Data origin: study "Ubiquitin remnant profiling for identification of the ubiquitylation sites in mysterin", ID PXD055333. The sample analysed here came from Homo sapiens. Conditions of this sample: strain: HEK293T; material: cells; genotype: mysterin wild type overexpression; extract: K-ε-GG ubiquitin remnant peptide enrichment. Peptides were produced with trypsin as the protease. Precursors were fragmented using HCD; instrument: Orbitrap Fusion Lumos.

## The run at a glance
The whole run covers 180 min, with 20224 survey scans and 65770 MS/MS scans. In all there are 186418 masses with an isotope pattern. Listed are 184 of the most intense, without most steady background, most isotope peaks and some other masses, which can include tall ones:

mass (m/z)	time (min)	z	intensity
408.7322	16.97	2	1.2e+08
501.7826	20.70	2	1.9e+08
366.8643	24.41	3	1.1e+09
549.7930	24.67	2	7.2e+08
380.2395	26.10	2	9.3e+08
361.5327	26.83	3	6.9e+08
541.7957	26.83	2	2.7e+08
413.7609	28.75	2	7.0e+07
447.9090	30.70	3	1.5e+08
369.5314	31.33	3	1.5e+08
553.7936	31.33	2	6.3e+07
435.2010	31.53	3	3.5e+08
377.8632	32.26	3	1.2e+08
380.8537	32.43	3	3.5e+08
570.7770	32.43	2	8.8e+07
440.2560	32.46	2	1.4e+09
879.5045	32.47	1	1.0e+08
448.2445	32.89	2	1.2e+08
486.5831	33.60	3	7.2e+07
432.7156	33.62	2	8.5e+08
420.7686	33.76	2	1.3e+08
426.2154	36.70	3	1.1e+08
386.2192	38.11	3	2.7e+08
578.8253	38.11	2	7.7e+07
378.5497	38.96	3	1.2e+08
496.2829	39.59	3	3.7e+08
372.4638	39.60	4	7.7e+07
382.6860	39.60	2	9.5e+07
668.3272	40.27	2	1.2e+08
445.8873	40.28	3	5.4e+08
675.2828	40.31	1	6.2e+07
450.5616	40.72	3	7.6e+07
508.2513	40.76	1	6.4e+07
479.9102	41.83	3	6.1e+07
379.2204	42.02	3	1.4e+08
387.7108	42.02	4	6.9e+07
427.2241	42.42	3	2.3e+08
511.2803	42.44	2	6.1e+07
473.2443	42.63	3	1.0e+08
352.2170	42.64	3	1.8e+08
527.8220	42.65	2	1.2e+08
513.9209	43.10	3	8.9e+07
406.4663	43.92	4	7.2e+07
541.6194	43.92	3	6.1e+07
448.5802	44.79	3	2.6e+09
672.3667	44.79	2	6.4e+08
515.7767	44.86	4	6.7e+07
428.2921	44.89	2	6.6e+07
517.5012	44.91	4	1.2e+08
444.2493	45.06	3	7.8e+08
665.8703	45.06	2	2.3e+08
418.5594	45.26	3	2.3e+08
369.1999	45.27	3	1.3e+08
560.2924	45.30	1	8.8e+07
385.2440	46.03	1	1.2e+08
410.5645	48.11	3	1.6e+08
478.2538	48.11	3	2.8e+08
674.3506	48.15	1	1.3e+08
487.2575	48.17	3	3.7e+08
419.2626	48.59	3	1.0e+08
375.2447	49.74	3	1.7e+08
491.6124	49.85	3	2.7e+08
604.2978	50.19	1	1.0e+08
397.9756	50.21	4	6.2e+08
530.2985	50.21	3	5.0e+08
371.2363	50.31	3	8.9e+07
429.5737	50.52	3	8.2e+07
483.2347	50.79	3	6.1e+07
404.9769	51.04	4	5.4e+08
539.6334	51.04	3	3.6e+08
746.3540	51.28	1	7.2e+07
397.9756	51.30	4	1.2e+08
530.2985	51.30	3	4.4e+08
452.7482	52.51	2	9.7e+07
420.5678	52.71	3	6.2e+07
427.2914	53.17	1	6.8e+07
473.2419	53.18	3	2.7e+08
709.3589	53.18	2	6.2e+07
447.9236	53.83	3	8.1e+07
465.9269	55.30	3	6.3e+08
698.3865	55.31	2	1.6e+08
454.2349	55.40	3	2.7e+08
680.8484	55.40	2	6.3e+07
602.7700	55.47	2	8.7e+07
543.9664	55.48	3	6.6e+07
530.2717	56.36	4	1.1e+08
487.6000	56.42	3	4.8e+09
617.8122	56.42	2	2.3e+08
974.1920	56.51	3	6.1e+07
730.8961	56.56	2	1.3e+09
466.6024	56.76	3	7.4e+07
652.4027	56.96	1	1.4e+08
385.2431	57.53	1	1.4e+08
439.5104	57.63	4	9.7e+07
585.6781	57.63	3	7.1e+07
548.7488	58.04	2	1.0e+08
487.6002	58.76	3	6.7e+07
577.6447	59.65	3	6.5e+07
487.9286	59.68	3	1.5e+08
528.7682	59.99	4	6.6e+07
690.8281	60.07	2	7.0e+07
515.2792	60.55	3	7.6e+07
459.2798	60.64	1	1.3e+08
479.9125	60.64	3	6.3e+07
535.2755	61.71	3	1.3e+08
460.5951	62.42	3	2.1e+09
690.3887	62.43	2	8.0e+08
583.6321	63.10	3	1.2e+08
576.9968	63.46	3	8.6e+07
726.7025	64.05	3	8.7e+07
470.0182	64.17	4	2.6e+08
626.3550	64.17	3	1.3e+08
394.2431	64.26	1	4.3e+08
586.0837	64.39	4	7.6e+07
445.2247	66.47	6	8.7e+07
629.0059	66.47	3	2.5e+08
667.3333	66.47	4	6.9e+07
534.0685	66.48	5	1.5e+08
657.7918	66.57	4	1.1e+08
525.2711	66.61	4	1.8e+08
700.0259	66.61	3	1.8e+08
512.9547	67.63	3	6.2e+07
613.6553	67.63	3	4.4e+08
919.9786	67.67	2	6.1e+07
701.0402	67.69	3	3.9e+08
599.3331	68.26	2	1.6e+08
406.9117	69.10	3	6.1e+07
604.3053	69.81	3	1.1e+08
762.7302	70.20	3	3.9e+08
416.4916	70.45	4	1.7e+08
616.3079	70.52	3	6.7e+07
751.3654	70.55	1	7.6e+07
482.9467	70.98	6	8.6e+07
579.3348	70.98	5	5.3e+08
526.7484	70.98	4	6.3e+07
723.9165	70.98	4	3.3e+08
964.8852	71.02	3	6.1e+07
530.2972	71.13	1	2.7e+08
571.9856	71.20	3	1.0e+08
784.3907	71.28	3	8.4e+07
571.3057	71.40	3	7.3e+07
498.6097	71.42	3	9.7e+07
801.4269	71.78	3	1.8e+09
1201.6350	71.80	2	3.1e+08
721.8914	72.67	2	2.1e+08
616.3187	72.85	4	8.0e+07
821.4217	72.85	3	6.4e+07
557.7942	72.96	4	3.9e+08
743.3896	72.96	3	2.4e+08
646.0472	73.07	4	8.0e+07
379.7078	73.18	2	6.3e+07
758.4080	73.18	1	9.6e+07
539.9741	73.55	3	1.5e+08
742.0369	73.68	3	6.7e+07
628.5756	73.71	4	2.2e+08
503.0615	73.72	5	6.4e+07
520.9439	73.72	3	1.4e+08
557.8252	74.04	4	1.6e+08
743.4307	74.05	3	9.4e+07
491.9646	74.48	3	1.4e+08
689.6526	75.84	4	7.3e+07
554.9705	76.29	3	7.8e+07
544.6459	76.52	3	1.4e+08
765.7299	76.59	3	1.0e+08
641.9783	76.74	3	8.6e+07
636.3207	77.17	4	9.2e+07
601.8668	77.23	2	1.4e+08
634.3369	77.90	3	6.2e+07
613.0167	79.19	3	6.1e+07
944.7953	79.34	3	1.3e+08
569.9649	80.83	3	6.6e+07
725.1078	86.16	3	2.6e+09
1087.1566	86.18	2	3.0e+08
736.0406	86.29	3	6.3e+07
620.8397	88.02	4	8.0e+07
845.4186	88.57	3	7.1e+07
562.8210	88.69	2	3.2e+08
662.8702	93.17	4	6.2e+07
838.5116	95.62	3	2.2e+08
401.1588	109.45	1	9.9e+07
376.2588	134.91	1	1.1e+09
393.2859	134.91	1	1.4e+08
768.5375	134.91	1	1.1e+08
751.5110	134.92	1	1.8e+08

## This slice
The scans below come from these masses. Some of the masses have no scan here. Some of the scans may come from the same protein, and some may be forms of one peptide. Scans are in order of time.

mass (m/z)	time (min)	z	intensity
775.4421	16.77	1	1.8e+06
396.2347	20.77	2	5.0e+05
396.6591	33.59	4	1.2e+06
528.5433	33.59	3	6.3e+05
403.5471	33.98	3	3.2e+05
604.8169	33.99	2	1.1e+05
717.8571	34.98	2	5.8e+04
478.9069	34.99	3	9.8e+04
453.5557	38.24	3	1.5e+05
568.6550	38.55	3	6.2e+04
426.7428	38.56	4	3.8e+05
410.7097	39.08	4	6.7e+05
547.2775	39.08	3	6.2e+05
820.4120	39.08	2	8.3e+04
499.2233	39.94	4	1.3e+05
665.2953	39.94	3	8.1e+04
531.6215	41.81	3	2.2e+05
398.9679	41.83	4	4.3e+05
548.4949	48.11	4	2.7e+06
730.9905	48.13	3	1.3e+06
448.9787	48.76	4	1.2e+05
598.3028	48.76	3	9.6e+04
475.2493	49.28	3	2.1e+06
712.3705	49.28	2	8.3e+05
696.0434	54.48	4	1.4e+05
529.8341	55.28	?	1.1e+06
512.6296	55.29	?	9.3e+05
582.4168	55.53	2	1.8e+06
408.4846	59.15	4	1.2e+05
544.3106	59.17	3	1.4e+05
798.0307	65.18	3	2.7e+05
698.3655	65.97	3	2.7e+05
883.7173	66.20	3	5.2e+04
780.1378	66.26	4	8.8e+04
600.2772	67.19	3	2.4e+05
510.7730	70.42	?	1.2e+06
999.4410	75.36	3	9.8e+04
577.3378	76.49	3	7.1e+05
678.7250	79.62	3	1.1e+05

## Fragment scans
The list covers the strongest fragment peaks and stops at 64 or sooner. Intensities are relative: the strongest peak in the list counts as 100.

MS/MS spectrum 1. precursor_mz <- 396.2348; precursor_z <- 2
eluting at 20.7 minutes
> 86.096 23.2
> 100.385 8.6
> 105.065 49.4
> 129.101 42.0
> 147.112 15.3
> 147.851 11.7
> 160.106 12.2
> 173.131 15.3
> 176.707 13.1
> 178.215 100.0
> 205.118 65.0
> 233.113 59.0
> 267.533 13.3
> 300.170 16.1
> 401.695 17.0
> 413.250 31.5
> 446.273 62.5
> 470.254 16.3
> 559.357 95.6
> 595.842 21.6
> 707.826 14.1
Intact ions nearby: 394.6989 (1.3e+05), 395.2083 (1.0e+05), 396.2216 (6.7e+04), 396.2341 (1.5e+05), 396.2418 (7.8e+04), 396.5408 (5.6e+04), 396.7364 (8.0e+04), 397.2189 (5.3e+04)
Possible identities: not identified

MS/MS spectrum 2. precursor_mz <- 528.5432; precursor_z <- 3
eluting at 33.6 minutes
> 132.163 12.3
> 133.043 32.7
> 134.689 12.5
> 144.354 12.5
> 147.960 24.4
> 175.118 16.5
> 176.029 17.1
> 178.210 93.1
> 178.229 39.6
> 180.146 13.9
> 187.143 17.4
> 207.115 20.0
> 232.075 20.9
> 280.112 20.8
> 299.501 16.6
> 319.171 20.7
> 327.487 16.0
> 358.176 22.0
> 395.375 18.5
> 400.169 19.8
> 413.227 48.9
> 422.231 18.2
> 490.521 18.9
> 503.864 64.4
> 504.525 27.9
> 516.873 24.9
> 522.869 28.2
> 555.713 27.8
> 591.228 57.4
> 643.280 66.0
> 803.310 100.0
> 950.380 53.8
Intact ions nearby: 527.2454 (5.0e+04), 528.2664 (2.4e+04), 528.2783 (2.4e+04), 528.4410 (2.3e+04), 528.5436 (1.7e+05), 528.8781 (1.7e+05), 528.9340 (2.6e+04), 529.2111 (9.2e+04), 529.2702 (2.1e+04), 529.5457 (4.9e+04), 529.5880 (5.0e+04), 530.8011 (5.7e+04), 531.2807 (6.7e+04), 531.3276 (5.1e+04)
Possible identities:
  C(+57.02)K(+114.04)AC(+57.02)FC(+57.02)DDHTR - 99%
Protein: Zinc finger protein 330 (ZNF330, Q9Y3S2)
Marked peaks: y1+ 175.12; y3+ 413.23; y3++ 207.12; y5+ 643.28; y6+ 803.31; y7+ 950.38; y8++ 555.71; y9++ 591.23; a1+ 133.04; precursor-NH3+++ 522.87; internal AC(+57.02) 232.08

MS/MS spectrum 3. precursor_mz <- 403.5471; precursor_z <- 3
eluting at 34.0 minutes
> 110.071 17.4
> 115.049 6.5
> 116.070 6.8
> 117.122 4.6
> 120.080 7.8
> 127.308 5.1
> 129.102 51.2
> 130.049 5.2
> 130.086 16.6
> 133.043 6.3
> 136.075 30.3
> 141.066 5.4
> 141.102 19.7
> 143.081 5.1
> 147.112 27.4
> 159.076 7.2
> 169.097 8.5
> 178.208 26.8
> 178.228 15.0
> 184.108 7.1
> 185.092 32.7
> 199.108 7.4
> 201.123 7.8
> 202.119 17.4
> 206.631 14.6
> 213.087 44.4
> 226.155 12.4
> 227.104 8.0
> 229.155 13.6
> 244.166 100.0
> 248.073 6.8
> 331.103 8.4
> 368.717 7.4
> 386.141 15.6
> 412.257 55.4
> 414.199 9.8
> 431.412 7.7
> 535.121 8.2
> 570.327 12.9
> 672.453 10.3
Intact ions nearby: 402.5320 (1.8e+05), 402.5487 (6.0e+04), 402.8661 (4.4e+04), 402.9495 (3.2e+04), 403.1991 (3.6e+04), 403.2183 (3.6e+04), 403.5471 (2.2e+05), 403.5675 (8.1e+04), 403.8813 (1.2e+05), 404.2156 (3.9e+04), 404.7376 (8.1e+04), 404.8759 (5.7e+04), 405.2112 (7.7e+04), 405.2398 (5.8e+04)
Possible identities:
  PDPSK(+114.04)SAPAPK - 99%
Protein: Histone H2B type 3-B (H2BC26, Q8N257)
Marked peaks: y1+ 147.11; y2+ 244.17; y4+ 412.26; y4++ 206.63; y6+ 570.33; b2+ 213.09; y1-H2O+ 129.10; y1-NH3+ 130.09; y2-H2O+ 226.16; a2+ 185.09; internal SA-H2O 141.07; internal AP-CO 141.10; internal SA 159.08; internal AP 169.10

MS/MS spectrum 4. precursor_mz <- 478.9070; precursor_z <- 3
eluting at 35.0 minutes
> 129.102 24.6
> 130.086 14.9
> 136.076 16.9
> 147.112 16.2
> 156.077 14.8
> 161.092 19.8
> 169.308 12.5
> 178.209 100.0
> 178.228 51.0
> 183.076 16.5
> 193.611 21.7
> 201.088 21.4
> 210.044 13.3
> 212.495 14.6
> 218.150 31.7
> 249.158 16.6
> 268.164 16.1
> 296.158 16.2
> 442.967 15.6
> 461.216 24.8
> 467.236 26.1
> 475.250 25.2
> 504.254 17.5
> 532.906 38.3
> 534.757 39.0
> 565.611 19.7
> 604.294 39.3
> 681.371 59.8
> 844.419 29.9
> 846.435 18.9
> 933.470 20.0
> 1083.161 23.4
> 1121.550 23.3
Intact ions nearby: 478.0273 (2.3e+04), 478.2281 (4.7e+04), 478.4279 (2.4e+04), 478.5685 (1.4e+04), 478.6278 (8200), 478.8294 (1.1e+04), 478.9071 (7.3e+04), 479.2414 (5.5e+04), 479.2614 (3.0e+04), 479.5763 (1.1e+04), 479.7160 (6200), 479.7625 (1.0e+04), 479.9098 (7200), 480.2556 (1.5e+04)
Possible identities:
  EAISTSK(+114.04)EQEAK - 99%
Protein: Synaptosomal-associated protein 29 (SNAP29, O95721)
Marked peaks: y1+ 147.11; y2+ 218.15; y4+ 475.25; y5+ 604.29; y6+ 846.44; y7+ 933.47; y7++ 467.24; y9+ 1121.55; b2+ 201.09; y1-H2O+ 129.10; y1-NH3+ 130.09; b2-H2O+ 183.08; b3-H2O+ 296.16

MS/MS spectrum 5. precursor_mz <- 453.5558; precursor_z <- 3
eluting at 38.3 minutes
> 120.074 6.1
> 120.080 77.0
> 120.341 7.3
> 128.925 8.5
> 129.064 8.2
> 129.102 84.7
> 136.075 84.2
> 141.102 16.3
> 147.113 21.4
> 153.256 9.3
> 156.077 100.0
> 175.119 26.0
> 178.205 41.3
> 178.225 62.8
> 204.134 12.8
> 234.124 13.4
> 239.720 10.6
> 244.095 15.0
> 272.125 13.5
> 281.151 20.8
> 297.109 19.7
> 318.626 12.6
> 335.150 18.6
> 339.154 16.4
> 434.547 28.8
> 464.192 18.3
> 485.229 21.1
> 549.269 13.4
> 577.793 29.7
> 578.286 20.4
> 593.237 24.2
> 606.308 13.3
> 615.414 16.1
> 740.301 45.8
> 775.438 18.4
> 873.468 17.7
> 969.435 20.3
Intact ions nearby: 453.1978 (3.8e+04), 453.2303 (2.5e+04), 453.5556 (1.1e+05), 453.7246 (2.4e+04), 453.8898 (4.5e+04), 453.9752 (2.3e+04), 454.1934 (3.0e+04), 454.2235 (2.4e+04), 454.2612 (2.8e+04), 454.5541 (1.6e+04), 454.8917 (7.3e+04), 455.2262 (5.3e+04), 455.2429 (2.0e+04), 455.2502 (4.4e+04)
Possible identities:
  FK(+114.04)TKFEEC(+57.02)R - 95%
Protein: Ran-specific GTPase-activating protein (RANBP1, P43487)
Marked peaks: y1+ 175.12; y2+ 335.15; y3+ 464.19; y4+ 593.24; y5+ 740.30; y7+ 969.44; y7++ 485.23; imm(F) 120.08

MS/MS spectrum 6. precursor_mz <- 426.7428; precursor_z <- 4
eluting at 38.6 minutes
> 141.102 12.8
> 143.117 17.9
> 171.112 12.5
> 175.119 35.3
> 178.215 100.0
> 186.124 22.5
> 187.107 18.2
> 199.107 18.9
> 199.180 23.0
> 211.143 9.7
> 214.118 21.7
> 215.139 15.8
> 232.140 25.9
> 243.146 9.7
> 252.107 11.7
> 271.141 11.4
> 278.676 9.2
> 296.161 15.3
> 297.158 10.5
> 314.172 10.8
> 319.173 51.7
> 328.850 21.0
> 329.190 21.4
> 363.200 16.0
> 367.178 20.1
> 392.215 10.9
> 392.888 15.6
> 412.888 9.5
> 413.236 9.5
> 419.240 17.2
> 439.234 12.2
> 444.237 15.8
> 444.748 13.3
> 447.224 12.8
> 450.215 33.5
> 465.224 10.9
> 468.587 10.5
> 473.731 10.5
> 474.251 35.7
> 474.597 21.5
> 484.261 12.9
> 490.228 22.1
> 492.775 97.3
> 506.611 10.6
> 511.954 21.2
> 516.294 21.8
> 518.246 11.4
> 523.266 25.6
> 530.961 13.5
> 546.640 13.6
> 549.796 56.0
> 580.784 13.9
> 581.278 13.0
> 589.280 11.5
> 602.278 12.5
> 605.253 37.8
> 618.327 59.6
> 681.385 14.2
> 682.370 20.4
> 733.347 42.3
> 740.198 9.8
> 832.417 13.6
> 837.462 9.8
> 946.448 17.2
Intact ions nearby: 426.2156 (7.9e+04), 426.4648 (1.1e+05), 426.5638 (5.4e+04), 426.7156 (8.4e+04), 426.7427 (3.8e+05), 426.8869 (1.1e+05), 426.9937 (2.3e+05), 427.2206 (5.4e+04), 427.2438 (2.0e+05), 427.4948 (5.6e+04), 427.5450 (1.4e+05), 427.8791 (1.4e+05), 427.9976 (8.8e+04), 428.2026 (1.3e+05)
Possible identities:
  LLK(+114.04)HNPSQRPMLR - 99%
Protein: Aurora kinase A (AURKA, O14965)
Marked peaks: y1+ 175.12; y3+ 419.24; y4+ 516.29; y8++ 492.78; y8+++ 328.85; y9++ 549.80; y10++ 618.33; y12+++ 530.96; y6-NH3++ 392.22; y8-NH3++ 484.26; b7-NH3++ 444.24; a2+ 199.18

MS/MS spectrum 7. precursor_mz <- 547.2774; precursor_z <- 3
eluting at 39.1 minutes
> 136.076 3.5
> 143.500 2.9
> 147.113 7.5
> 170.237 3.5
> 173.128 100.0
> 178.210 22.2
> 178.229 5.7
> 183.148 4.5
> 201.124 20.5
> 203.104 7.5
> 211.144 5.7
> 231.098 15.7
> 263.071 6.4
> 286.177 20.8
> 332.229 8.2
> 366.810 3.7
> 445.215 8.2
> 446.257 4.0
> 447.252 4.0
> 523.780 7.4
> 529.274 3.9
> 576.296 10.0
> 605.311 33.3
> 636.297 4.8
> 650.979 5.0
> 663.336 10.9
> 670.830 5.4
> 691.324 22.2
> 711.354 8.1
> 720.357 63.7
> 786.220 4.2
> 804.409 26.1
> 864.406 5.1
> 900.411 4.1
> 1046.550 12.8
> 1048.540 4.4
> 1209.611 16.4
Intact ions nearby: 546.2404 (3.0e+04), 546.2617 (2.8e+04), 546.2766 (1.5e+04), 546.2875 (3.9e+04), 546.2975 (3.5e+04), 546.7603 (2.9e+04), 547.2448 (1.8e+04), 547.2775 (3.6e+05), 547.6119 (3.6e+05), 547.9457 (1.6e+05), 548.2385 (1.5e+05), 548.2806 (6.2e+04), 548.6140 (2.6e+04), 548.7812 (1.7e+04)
Possible identities:
  TVTEYK(+114.04)IDEDGKK - 99%
Protein: Eukaryotic translation initiation factor 3 subunit G (EIF3G, O75821)
Marked peaks: y1+ 147.11; y3+ 332.23; y4+ 447.25; y5+ 576.30; y6+ 691.32; y7+ 804.41; y8+ 1046.55; y8++ 523.78; y9+ 1209.61; y9++ 605.31; y11++ 720.36; b2+ 201.12; y11-H2O++ 711.35; a2+ 173.13; internal TE-CO 203.10; internal TE 231.10; internal TEYK(+114.04) 636.30; imm(Y) 136.08

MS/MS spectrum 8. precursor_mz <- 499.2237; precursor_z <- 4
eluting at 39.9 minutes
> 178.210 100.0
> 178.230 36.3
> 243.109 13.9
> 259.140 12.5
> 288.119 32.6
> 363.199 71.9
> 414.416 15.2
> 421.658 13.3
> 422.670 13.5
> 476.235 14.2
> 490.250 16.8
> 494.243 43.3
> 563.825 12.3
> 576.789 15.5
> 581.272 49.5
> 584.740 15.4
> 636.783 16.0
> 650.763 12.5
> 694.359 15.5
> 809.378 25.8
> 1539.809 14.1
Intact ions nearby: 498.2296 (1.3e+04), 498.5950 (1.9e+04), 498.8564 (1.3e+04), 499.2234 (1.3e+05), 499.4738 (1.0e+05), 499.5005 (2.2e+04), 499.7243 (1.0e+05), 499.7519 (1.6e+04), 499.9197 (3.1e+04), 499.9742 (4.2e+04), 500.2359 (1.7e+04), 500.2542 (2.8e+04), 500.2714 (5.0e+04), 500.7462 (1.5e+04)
Possible identities:
  C(+57.02)GHETQETK(+114.04)DLSMSTR - 90%
Protein: Zinc finger protein 330 (ZNF330, Q9Y3S2)
Marked peaks: y3+ 363.20; y4+ 494.24; y5+ 581.27; y6+ 694.36; y7+ 809.38; y9++ 576.79; b7++ 421.66; b10++ 650.76; y2-NH3+ 259.14; y4-H2O+ 476.24; b9-NH3++ 584.74

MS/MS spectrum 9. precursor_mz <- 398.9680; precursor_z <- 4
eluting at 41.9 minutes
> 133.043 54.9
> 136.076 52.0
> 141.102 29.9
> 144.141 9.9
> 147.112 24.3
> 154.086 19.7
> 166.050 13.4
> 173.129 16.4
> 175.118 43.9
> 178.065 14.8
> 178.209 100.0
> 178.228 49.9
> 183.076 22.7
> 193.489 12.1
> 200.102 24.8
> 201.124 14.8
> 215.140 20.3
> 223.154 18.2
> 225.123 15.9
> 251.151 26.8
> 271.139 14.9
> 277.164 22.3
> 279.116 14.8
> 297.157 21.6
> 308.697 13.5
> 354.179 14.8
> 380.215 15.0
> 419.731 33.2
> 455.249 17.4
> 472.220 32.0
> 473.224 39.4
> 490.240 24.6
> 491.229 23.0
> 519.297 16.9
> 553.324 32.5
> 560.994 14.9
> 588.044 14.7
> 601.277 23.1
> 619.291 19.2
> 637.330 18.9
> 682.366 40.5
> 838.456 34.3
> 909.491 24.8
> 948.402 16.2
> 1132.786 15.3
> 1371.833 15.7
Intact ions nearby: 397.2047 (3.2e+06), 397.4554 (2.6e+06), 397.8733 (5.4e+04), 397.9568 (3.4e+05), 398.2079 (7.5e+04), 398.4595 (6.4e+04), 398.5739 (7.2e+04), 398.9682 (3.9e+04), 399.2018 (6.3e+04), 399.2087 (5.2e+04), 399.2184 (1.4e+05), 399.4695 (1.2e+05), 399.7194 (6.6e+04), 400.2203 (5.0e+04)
Possible identities:
  AQLEK(+114.04)AGVEHQLR - 99%
Protein: Aurora kinase A (AURKA, O14965)
Marked peaks: y1+ 175.12; y4+ 553.32; y4++ 277.16; y5+ 682.37; y7+ 838.46; y7++ 419.73; y8+ 909.49; y8++ 455.25; b2+ 200.10; b2-NH3+ 183.08

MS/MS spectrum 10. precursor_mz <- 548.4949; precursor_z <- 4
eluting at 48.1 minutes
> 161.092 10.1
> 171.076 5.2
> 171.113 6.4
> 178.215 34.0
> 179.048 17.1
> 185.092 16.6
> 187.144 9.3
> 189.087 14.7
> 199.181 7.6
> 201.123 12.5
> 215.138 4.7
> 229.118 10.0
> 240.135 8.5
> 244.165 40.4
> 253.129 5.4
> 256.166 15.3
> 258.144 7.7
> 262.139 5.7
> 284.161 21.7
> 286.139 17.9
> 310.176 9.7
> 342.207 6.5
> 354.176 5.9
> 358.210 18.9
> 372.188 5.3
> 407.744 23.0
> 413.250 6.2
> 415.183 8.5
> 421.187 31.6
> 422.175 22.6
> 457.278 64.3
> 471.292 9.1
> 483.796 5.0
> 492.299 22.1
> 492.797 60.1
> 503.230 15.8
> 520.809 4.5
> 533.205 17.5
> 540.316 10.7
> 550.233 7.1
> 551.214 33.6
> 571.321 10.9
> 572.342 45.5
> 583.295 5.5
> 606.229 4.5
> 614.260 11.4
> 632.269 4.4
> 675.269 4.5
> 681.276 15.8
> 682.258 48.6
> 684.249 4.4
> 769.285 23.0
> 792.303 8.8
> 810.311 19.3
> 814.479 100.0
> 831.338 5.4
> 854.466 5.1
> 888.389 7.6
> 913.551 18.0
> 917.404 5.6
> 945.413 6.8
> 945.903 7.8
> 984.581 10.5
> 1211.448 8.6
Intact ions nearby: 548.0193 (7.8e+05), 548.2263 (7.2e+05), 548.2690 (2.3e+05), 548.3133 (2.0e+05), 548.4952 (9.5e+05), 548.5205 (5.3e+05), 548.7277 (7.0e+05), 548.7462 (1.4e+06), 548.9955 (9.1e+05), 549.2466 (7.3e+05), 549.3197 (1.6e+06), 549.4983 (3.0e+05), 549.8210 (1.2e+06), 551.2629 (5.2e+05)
Possible identities:
  STIDLAK(+114.04)HPC(+57.02)NASMEC(+57.02)DK - 99%
Protein: Zinc finger protein 330 (ZNF330, Q9Y3S2)
Marked peaks: y2+ 262.14; y3+ 422.18; y4+ 551.21; y5+ 682.26; y6+ 769.29; y10+ 1211.45; y10++ 606.23; y13++ 831.34; y15++ 945.41; b2+ 189.09; y4-H2O+ 533.21; b2-H2O+ 171.08; b3-H2O+ 284.16; a2+ 161.09

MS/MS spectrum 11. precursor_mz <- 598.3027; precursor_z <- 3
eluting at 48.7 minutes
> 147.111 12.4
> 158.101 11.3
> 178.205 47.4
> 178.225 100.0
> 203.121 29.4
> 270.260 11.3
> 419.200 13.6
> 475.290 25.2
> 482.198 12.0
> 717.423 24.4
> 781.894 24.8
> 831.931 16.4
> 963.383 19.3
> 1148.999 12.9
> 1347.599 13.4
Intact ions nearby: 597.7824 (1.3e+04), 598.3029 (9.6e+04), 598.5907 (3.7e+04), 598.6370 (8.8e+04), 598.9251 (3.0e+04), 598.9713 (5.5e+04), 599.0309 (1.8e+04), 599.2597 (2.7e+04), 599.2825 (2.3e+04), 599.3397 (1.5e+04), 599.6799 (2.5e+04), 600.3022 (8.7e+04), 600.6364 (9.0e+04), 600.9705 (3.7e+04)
Possible identities:
  MVDKMDQDLK(+114.04)ISQK - 90%
Protein: Synaptosomal-associated protein 29 (SNAP29, O95721)
Marked peaks: y1+ 147.11; y4+ 475.29; y5+ 717.42; y12++ 781.89; b8+ 963.38; b8++ 482.20; a2+ 203.12

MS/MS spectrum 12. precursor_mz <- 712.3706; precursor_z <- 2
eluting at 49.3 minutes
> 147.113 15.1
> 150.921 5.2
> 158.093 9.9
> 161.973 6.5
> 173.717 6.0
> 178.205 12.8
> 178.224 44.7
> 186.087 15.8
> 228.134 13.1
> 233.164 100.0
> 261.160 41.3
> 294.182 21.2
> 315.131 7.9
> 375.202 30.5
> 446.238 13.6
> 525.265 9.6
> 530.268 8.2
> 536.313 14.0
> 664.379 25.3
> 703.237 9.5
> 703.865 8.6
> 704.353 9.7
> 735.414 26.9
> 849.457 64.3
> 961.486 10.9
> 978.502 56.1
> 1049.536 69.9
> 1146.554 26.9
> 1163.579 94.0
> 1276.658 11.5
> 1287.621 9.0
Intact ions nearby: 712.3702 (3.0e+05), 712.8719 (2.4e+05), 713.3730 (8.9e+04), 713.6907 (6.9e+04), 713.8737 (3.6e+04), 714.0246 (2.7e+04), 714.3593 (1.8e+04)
Possible identities:
  FLNAENAQK(+114.04)FK - 99%
Protein: Ran-specific GTPase-activating protein (RANBP1, P43487)
Marked peaks: y1+ 147.11; y2+ 294.18; y3+ 536.31; y4+ 664.38; y5+ 735.41; y6+ 849.46; y7+ 978.50; y8+ 1049.54; y8++ 525.27; y9+ 1163.58; y10+ 1276.66; b2+ 261.16; b3+ 375.20; b4+ 446.24; y7-NH3+ 961.49; y9-NH3+ 1146.55; a2+ 233.16; precursor-NH3++ 703.87; internal NA-CO 158.09; internal NA 186.09; internal LN 228.13; internal NAE 315.13

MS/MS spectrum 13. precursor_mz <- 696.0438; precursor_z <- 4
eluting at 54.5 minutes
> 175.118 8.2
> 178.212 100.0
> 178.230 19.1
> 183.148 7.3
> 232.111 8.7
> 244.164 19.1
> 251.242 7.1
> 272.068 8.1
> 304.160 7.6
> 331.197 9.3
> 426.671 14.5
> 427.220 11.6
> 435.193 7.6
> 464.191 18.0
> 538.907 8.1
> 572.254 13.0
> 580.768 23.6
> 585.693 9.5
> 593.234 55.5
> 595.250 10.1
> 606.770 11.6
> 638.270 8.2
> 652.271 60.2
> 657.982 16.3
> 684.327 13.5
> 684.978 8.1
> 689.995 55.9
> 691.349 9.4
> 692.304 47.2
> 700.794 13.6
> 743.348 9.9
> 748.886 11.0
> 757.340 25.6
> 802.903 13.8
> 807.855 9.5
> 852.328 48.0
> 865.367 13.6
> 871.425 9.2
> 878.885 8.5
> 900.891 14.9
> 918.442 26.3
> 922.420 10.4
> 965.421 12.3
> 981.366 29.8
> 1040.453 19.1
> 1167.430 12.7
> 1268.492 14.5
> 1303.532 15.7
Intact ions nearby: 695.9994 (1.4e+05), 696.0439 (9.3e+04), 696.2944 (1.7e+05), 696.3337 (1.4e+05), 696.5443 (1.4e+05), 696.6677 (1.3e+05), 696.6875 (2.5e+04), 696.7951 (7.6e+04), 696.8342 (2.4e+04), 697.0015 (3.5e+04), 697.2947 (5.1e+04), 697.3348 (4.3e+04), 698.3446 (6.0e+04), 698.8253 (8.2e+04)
Possible identities:
  K(+114.04)C(+57.02)LSTHAC(+57.02)AC(+57.02)PLTDAEC(+57.02)VEC(+57.02)ER - 99%
Protein: Zinc finger protein 330 (ZNF330, Q9Y3S2)
Marked peaks: y1+ 175.12; y2+ 304.16; y3+ 464.19; y4+ 593.23; y5+ 692.30; y6+ 852.33; y6++ 426.67; y7+ 981.37; y9+ 1167.43; y10+ 1268.49; b9++ 572.25; b10+ 1303.53; b10++ 652.27; b11++ 700.79; b12++ 757.34; b13++ 807.86; b13+++ 538.91; b14++ 865.37; b15++ 900.89; b16++ 965.42; internal PLTD 427.22

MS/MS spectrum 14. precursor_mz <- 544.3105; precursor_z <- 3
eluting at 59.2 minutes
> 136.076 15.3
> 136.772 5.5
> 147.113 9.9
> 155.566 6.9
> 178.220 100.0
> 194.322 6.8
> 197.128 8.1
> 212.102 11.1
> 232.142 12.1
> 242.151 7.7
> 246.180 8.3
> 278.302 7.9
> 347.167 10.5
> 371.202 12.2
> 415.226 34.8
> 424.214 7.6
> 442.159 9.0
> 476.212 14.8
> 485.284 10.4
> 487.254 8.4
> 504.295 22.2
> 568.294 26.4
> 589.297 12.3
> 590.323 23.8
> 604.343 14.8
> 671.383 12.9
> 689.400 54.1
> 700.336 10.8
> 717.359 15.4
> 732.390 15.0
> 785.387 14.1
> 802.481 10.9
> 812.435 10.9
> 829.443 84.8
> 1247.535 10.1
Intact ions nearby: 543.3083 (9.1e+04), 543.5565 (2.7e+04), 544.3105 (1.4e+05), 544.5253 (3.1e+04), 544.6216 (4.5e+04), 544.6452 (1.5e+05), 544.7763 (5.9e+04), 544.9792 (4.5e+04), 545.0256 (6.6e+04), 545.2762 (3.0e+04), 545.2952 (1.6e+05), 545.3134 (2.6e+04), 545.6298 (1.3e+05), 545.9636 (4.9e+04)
Possible identities:
  K(+114.04)SIFVLPNDDLKK - 90%
Protein: Nucleosome-remodeling factor subunit BPTF (BPTF, Q12830)
Marked peaks: y1+ 147.11; y6+ 732.39; y7+ 829.44; y7++ 415.23; b5+ 689.40; b6+ 802.48; b5-H2O+ 671.38; internal PNDD 442.16

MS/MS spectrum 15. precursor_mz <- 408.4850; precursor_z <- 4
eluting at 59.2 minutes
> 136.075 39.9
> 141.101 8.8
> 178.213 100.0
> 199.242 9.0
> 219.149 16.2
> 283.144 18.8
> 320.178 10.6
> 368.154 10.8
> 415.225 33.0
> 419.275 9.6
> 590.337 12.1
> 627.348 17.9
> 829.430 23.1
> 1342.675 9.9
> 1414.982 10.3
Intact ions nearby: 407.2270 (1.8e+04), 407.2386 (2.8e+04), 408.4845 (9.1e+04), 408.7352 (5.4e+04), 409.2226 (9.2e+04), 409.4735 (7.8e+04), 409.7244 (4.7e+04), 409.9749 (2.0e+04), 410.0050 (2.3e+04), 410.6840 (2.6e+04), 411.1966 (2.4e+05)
Possible identities:
  K(+114.04)SIFVLPNDDLKK - 60%
Protein: Nucleosome-remodeling factor subunit BPTF (BPTF, Q12830), if the peptide is right
Marked peaks: y7+ 829.43; y7++ 415.23; b4+ 590.34

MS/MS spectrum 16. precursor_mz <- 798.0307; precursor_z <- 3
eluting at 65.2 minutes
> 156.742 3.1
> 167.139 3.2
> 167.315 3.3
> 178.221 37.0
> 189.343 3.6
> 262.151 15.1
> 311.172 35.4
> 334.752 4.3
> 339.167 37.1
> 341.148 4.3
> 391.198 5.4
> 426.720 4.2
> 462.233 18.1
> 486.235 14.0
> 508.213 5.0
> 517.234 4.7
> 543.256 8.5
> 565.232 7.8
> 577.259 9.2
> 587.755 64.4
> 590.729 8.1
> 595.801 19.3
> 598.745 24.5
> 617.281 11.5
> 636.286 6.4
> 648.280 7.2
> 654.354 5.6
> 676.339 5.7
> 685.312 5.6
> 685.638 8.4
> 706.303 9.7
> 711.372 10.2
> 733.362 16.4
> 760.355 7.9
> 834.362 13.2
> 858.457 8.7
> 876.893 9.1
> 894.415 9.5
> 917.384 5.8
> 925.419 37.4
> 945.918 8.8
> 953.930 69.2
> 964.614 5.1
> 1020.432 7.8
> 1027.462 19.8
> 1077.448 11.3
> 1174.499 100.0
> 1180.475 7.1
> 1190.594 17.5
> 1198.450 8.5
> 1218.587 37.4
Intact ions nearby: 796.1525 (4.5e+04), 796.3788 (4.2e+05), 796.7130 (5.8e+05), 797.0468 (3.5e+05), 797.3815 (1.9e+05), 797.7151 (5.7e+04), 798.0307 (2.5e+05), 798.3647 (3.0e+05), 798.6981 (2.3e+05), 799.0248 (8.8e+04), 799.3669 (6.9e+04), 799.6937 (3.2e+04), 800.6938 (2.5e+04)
Possible identities: not identified

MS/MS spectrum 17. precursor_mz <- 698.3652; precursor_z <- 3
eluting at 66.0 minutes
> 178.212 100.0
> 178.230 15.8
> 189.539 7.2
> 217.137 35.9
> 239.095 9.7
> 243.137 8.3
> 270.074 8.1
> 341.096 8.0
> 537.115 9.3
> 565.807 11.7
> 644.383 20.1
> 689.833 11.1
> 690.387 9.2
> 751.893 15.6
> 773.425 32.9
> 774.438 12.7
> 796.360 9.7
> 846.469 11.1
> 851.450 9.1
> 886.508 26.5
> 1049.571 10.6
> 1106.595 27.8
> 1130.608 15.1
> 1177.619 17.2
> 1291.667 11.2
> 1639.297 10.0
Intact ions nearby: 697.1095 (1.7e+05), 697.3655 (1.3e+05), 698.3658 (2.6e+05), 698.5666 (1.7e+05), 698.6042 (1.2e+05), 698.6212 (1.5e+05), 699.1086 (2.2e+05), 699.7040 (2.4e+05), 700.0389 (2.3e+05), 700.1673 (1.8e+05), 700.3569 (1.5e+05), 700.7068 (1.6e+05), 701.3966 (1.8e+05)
Possible identities:
  MLNTLQTNAGYLEQVK(+114.04)R - 90%
Protein: Folylpolyglutamate synthase, mitochondrial (FPGS, Q05932)
Marked peaks: y4+ 644.38; y5+ 773.43; y6+ 886.51; y7+ 1049.57; y8+ 1106.60; y9+ 1177.62; y10+ 1291.67; y12-H2O++ 751.89; a2+ 217.14

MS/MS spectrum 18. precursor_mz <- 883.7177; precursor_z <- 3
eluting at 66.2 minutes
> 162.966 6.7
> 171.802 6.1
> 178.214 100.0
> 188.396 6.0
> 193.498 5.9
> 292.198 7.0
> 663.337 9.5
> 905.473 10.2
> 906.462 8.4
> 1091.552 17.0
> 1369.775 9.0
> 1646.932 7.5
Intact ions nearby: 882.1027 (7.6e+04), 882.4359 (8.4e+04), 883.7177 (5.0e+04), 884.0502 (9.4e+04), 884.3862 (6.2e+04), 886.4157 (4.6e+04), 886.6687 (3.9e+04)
Possible identities:
  QTGGEEGDGASGYDAYWK(+114.04)NLSSDK - 60%
Protein: Zinc finger protein 330 (ZNF330, Q9Y3S2), if the peptide is right
Marked peaks: y6+ 663.34; y7+ 905.47; y8+ 1091.55

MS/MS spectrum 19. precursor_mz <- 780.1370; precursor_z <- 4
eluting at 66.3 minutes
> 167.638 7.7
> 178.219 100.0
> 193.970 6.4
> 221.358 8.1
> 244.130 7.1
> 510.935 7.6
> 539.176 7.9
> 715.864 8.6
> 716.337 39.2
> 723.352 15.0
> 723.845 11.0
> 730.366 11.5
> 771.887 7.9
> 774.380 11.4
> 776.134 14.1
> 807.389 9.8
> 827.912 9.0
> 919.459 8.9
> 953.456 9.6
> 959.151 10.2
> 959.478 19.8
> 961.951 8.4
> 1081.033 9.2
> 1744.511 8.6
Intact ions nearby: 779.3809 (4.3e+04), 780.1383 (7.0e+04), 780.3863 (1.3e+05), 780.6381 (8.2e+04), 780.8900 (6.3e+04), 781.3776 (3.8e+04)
Possible identities:
  DKTLK(+114.04)IC(+57.02)ANHYITPMMELKPNAGSDR - 40%
  DKTLKIC(+57.02)ANHYITPMMELK(+114.04)PNAGSDR - 15%
  DK(+114.04)TLKIC(+57.02)ANHYITPMMELKPNAGSDR - 5%
The peaks do not settle the modification site.
Protein: Ran-specific GTPase-activating protein (RANBP1, P43487), if the peptide is right
Marked peaks, assuming the first: y7+ 716.34; y13++ 723.35; b2+ 244.13; b17++ 1081.03; b13-H2O++ 827.91; internal PMMELK 730.37

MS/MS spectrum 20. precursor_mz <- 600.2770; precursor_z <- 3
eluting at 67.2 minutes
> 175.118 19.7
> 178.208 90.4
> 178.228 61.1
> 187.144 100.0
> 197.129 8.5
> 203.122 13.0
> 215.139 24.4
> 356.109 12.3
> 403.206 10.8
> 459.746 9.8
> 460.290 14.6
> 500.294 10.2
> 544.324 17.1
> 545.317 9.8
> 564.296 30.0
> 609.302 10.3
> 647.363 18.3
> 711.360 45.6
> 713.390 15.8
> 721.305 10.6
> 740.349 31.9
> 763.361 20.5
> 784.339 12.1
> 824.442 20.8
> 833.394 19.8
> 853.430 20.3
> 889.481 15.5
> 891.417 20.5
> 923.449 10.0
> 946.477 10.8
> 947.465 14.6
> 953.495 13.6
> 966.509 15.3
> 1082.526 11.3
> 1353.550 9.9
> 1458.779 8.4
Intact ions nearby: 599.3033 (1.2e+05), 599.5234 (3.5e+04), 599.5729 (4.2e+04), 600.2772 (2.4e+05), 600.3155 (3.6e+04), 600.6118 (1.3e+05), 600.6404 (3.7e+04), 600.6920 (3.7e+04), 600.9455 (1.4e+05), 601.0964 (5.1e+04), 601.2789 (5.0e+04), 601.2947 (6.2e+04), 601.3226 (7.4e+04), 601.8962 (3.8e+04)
Possible identities:
  TLEEDEEELFK(+114.04)M(+15.99)R - 99%
Protein: Ran-specific GTPase-activating protein (RANBP1, P43487)
Marked peaks: y1+ 175.12; y3+ 564.30; y4+ 711.36; y5+ 824.44; y6+ 953.50; y7+ 1082.53; b2+ 215.14; y3-CH4SO+ 500.29; y4-CH4SO+ 647.36; y11-NH3++ 784.34; b2-H2O+ 197.13; a2+ 187.14

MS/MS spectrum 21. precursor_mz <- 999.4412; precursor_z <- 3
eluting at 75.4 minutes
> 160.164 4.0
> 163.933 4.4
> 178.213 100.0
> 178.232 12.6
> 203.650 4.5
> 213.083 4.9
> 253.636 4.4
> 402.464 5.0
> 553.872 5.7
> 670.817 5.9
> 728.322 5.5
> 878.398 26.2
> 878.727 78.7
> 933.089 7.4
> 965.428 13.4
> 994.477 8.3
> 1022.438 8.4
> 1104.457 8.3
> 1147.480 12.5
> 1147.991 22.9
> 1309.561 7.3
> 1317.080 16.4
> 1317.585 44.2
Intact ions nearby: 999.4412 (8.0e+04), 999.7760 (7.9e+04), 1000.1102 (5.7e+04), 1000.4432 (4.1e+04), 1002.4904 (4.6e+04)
Possible identities:
  (+42.01)-SAYPK(+114.04)SYNPFDDDGEDEGARPAPWR - 90%
Protein: Synaptosomal-associated protein 29 (SNAP29, O95721)
Marked peaks: y12++ 670.82; y13++ 728.32; y17++ 965.43; y18++ 1022.44; y20++ 1147.48; y22++ 1317.08; b23-H2O++ 1309.56; y20++ isotope 1147.99; y22++ isotope 1317.59

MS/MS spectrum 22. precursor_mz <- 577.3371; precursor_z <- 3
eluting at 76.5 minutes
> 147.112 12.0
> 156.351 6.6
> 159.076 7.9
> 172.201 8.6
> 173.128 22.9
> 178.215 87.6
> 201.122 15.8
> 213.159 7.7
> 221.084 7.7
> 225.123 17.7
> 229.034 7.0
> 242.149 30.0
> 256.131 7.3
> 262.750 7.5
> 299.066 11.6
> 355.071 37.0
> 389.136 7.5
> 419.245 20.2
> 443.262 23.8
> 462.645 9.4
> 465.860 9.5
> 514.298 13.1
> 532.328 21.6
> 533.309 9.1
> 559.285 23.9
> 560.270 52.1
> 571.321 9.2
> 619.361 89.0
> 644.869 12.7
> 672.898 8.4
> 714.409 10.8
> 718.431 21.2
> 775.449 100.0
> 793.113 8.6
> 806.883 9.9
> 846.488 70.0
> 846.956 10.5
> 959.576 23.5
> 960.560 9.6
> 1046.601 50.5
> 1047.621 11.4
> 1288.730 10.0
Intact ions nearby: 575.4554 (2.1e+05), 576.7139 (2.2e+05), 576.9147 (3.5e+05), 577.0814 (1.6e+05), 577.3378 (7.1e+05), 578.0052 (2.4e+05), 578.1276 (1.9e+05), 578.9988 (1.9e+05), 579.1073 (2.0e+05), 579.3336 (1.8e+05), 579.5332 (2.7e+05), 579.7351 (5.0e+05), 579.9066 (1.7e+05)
Possible identities:
  LQTVK(+114.04)SLAGVSLMLR - 99%
Protein: Nucleosome-remodeling factor subunit BPTF (BPTF, Q12830)
Marked peaks: y3+ 419.25; y4+ 532.33; y5+ 619.36; y6+ 718.43; y7+ 775.45; y8+ 846.49; y9+ 959.58; y10+ 1046.60; y11+ 1288.73; y11++ 644.87; b2+ 242.15; b2-NH3+ 225.12; internal TV-CO 173.13; internal TV 201.12; internal TVK(+114.04) 443.26; internal K(+114.04)SLA 514.30; internal QTVK(+114.04) 571.32

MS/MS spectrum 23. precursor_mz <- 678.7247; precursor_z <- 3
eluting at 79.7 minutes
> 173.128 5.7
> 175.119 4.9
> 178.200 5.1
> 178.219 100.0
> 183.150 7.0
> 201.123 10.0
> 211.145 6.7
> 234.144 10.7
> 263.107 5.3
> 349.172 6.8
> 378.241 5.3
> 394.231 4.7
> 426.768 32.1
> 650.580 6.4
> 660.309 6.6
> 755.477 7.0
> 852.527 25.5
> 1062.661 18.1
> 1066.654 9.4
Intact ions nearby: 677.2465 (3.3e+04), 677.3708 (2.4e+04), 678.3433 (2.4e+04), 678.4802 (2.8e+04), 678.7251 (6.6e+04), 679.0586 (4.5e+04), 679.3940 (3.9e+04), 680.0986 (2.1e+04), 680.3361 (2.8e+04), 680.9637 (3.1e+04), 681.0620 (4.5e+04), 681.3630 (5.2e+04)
Possible identities:
  SK(+114.04)IGC(+57.02)PLTPLPPVSIAIR isolated at M+1 - 90%
Protein: Rab3 GTPase-activating protein catalytic subunit (RAB3GAP1, Q15042)
Marked peaks: y1+ 175.12; y7+ 755.48; y7++ 378.24; y8+ 852.53; y8++ 426.77; y10+ 1062.66; b5+ 660.31

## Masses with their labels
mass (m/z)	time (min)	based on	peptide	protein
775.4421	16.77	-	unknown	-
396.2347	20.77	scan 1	unknown	-
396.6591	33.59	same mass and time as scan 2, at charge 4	C(+57.02)K(+114.04)AC(+57.02)FC(+57.02)DDHTR	ZNF330
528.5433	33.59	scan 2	C(+57.02)K(+114.04)AC(+57.02)FC(+57.02)DDHTR	ZNF330
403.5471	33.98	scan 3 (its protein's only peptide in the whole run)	PDPSK(+114.04)SAPAPK	H2BC26 (rests on one peptide)
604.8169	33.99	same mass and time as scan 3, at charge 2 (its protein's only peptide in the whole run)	PDPSK(+114.04)SAPAPK	H2BC26 (rests on one peptide)
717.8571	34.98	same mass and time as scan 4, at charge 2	EAISTSK(+114.04)EQEAK	SNAP29
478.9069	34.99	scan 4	EAISTSK(+114.04)EQEAK	SNAP29
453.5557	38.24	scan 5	FK(+114.04)TKFEEC(+57.02)R	RANBP1
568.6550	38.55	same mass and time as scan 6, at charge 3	LLK(+114.04)HNPSQRPMLR	AURKA
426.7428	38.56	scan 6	LLK(+114.04)HNPSQRPMLR	AURKA
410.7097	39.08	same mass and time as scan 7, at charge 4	TVTEYK(+114.04)IDEDGKK	EIF3G
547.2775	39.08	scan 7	TVTEYK(+114.04)IDEDGKK	EIF3G
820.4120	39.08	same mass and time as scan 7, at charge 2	TVTEYK(+114.04)IDEDGKK	EIF3G
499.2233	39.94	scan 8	C(+57.02)GHETQETK(+114.04)DLSMSTR	ZNF330
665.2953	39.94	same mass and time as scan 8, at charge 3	C(+57.02)GHETQETK(+114.04)DLSMSTR	ZNF330
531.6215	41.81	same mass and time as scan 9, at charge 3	AQLEK(+114.04)AGVEHQLR	AURKA
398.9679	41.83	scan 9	AQLEK(+114.04)AGVEHQLR	AURKA
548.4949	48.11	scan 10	STIDLAK(+114.04)HPC(+57.02)NASMEC(+57.02)DK	ZNF330
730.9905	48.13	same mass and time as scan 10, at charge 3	STIDLAK(+114.04)HPC(+57.02)NASMEC(+57.02)DK	ZNF330
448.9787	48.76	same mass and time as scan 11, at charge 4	MVDKMDQDLK(+114.04)ISQK	SNAP29
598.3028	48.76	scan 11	MVDKMDQDLK(+114.04)ISQK	SNAP29
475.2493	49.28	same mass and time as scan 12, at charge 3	FLNAENAQK(+114.04)FK	RANBP1
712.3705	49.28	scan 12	FLNAENAQK(+114.04)FK	RANBP1
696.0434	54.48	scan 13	K(+114.04)C(+57.02)LSTHAC(+57.02)AC(+57.02)PLTDAEC(+57.02)VEC(+57.02)ER	ZNF330
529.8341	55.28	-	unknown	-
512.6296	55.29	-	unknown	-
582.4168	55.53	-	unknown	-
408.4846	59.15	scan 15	K(+114.04)SIFVLPNDDLKK (uncertain)	BPTF, if the peptide is right
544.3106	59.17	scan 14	K(+114.04)SIFVLPNDDLKK	BPTF
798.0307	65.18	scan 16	unknown	-
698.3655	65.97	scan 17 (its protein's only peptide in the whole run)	MLNTLQTNAGYLEQVK(+114.04)R	FPGS (rests on one peptide)
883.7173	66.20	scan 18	QTGGEEGDGASGYDAYWK(+114.04)NLSSDK (uncertain)	ZNF330, if the peptide is right
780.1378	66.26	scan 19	DKTLK(+114.04)IC(+57.02)ANHYITPMMELKPNAGSDR (only a guess)	RANBP1, if the peptide is right
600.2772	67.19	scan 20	TLEEDEEELFK(+114.04)M(+15.99)R	RANBP1
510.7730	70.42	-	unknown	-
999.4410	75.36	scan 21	(+42.01)-SAYPK(+114.04)SYNPFDDDGEDEGARPAPWR	SNAP29
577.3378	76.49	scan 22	LQTVK(+114.04)SLAGVSLMLR	BPTF
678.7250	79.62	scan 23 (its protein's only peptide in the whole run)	SK(+114.04)IGC(+57.02)PLTPLPPVSIAIR isolated at M+1	RAB3GAP1 (rests on one peptide)

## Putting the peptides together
- Scans 2, 8, 10 and 13: 4 peptides of Zinc finger protein 330 (ZNF330, Q9Y3S2). These scans cover residues 27-44, 113-134, 189-199 and 216-231 of its 320 residues. Scan 18 may belong here too.
- Scans 4, 11 and 21: 3 peptides of Synaptosomal-associated protein 29 (SNAP29, O95721). These scans cover residues 2-26, 94-107 and 148-159 of its 258 residues.
- Scans 5, 12 and 20: 3 peptides of Ran-specific GTPase-activating protein (RANBP1, P43487). These scans cover residues 40-52 and 142-159 of its 201 residues. Scan 19 may belong here too.
- Scans 6 and 9: 2 peptides of Aurora kinase A (AURKA, O14965). These scans cover residues 167-179 and 363-375 of its 403 residues.
- Scans 14 and 22: 2 peptides of Nucleosome-remodeling factor subunit BPTF (BPTF, Q12830). These scans cover residues 1844-1856 and 1897-1911 of its 3046 residues. Scan 15 may belong here too.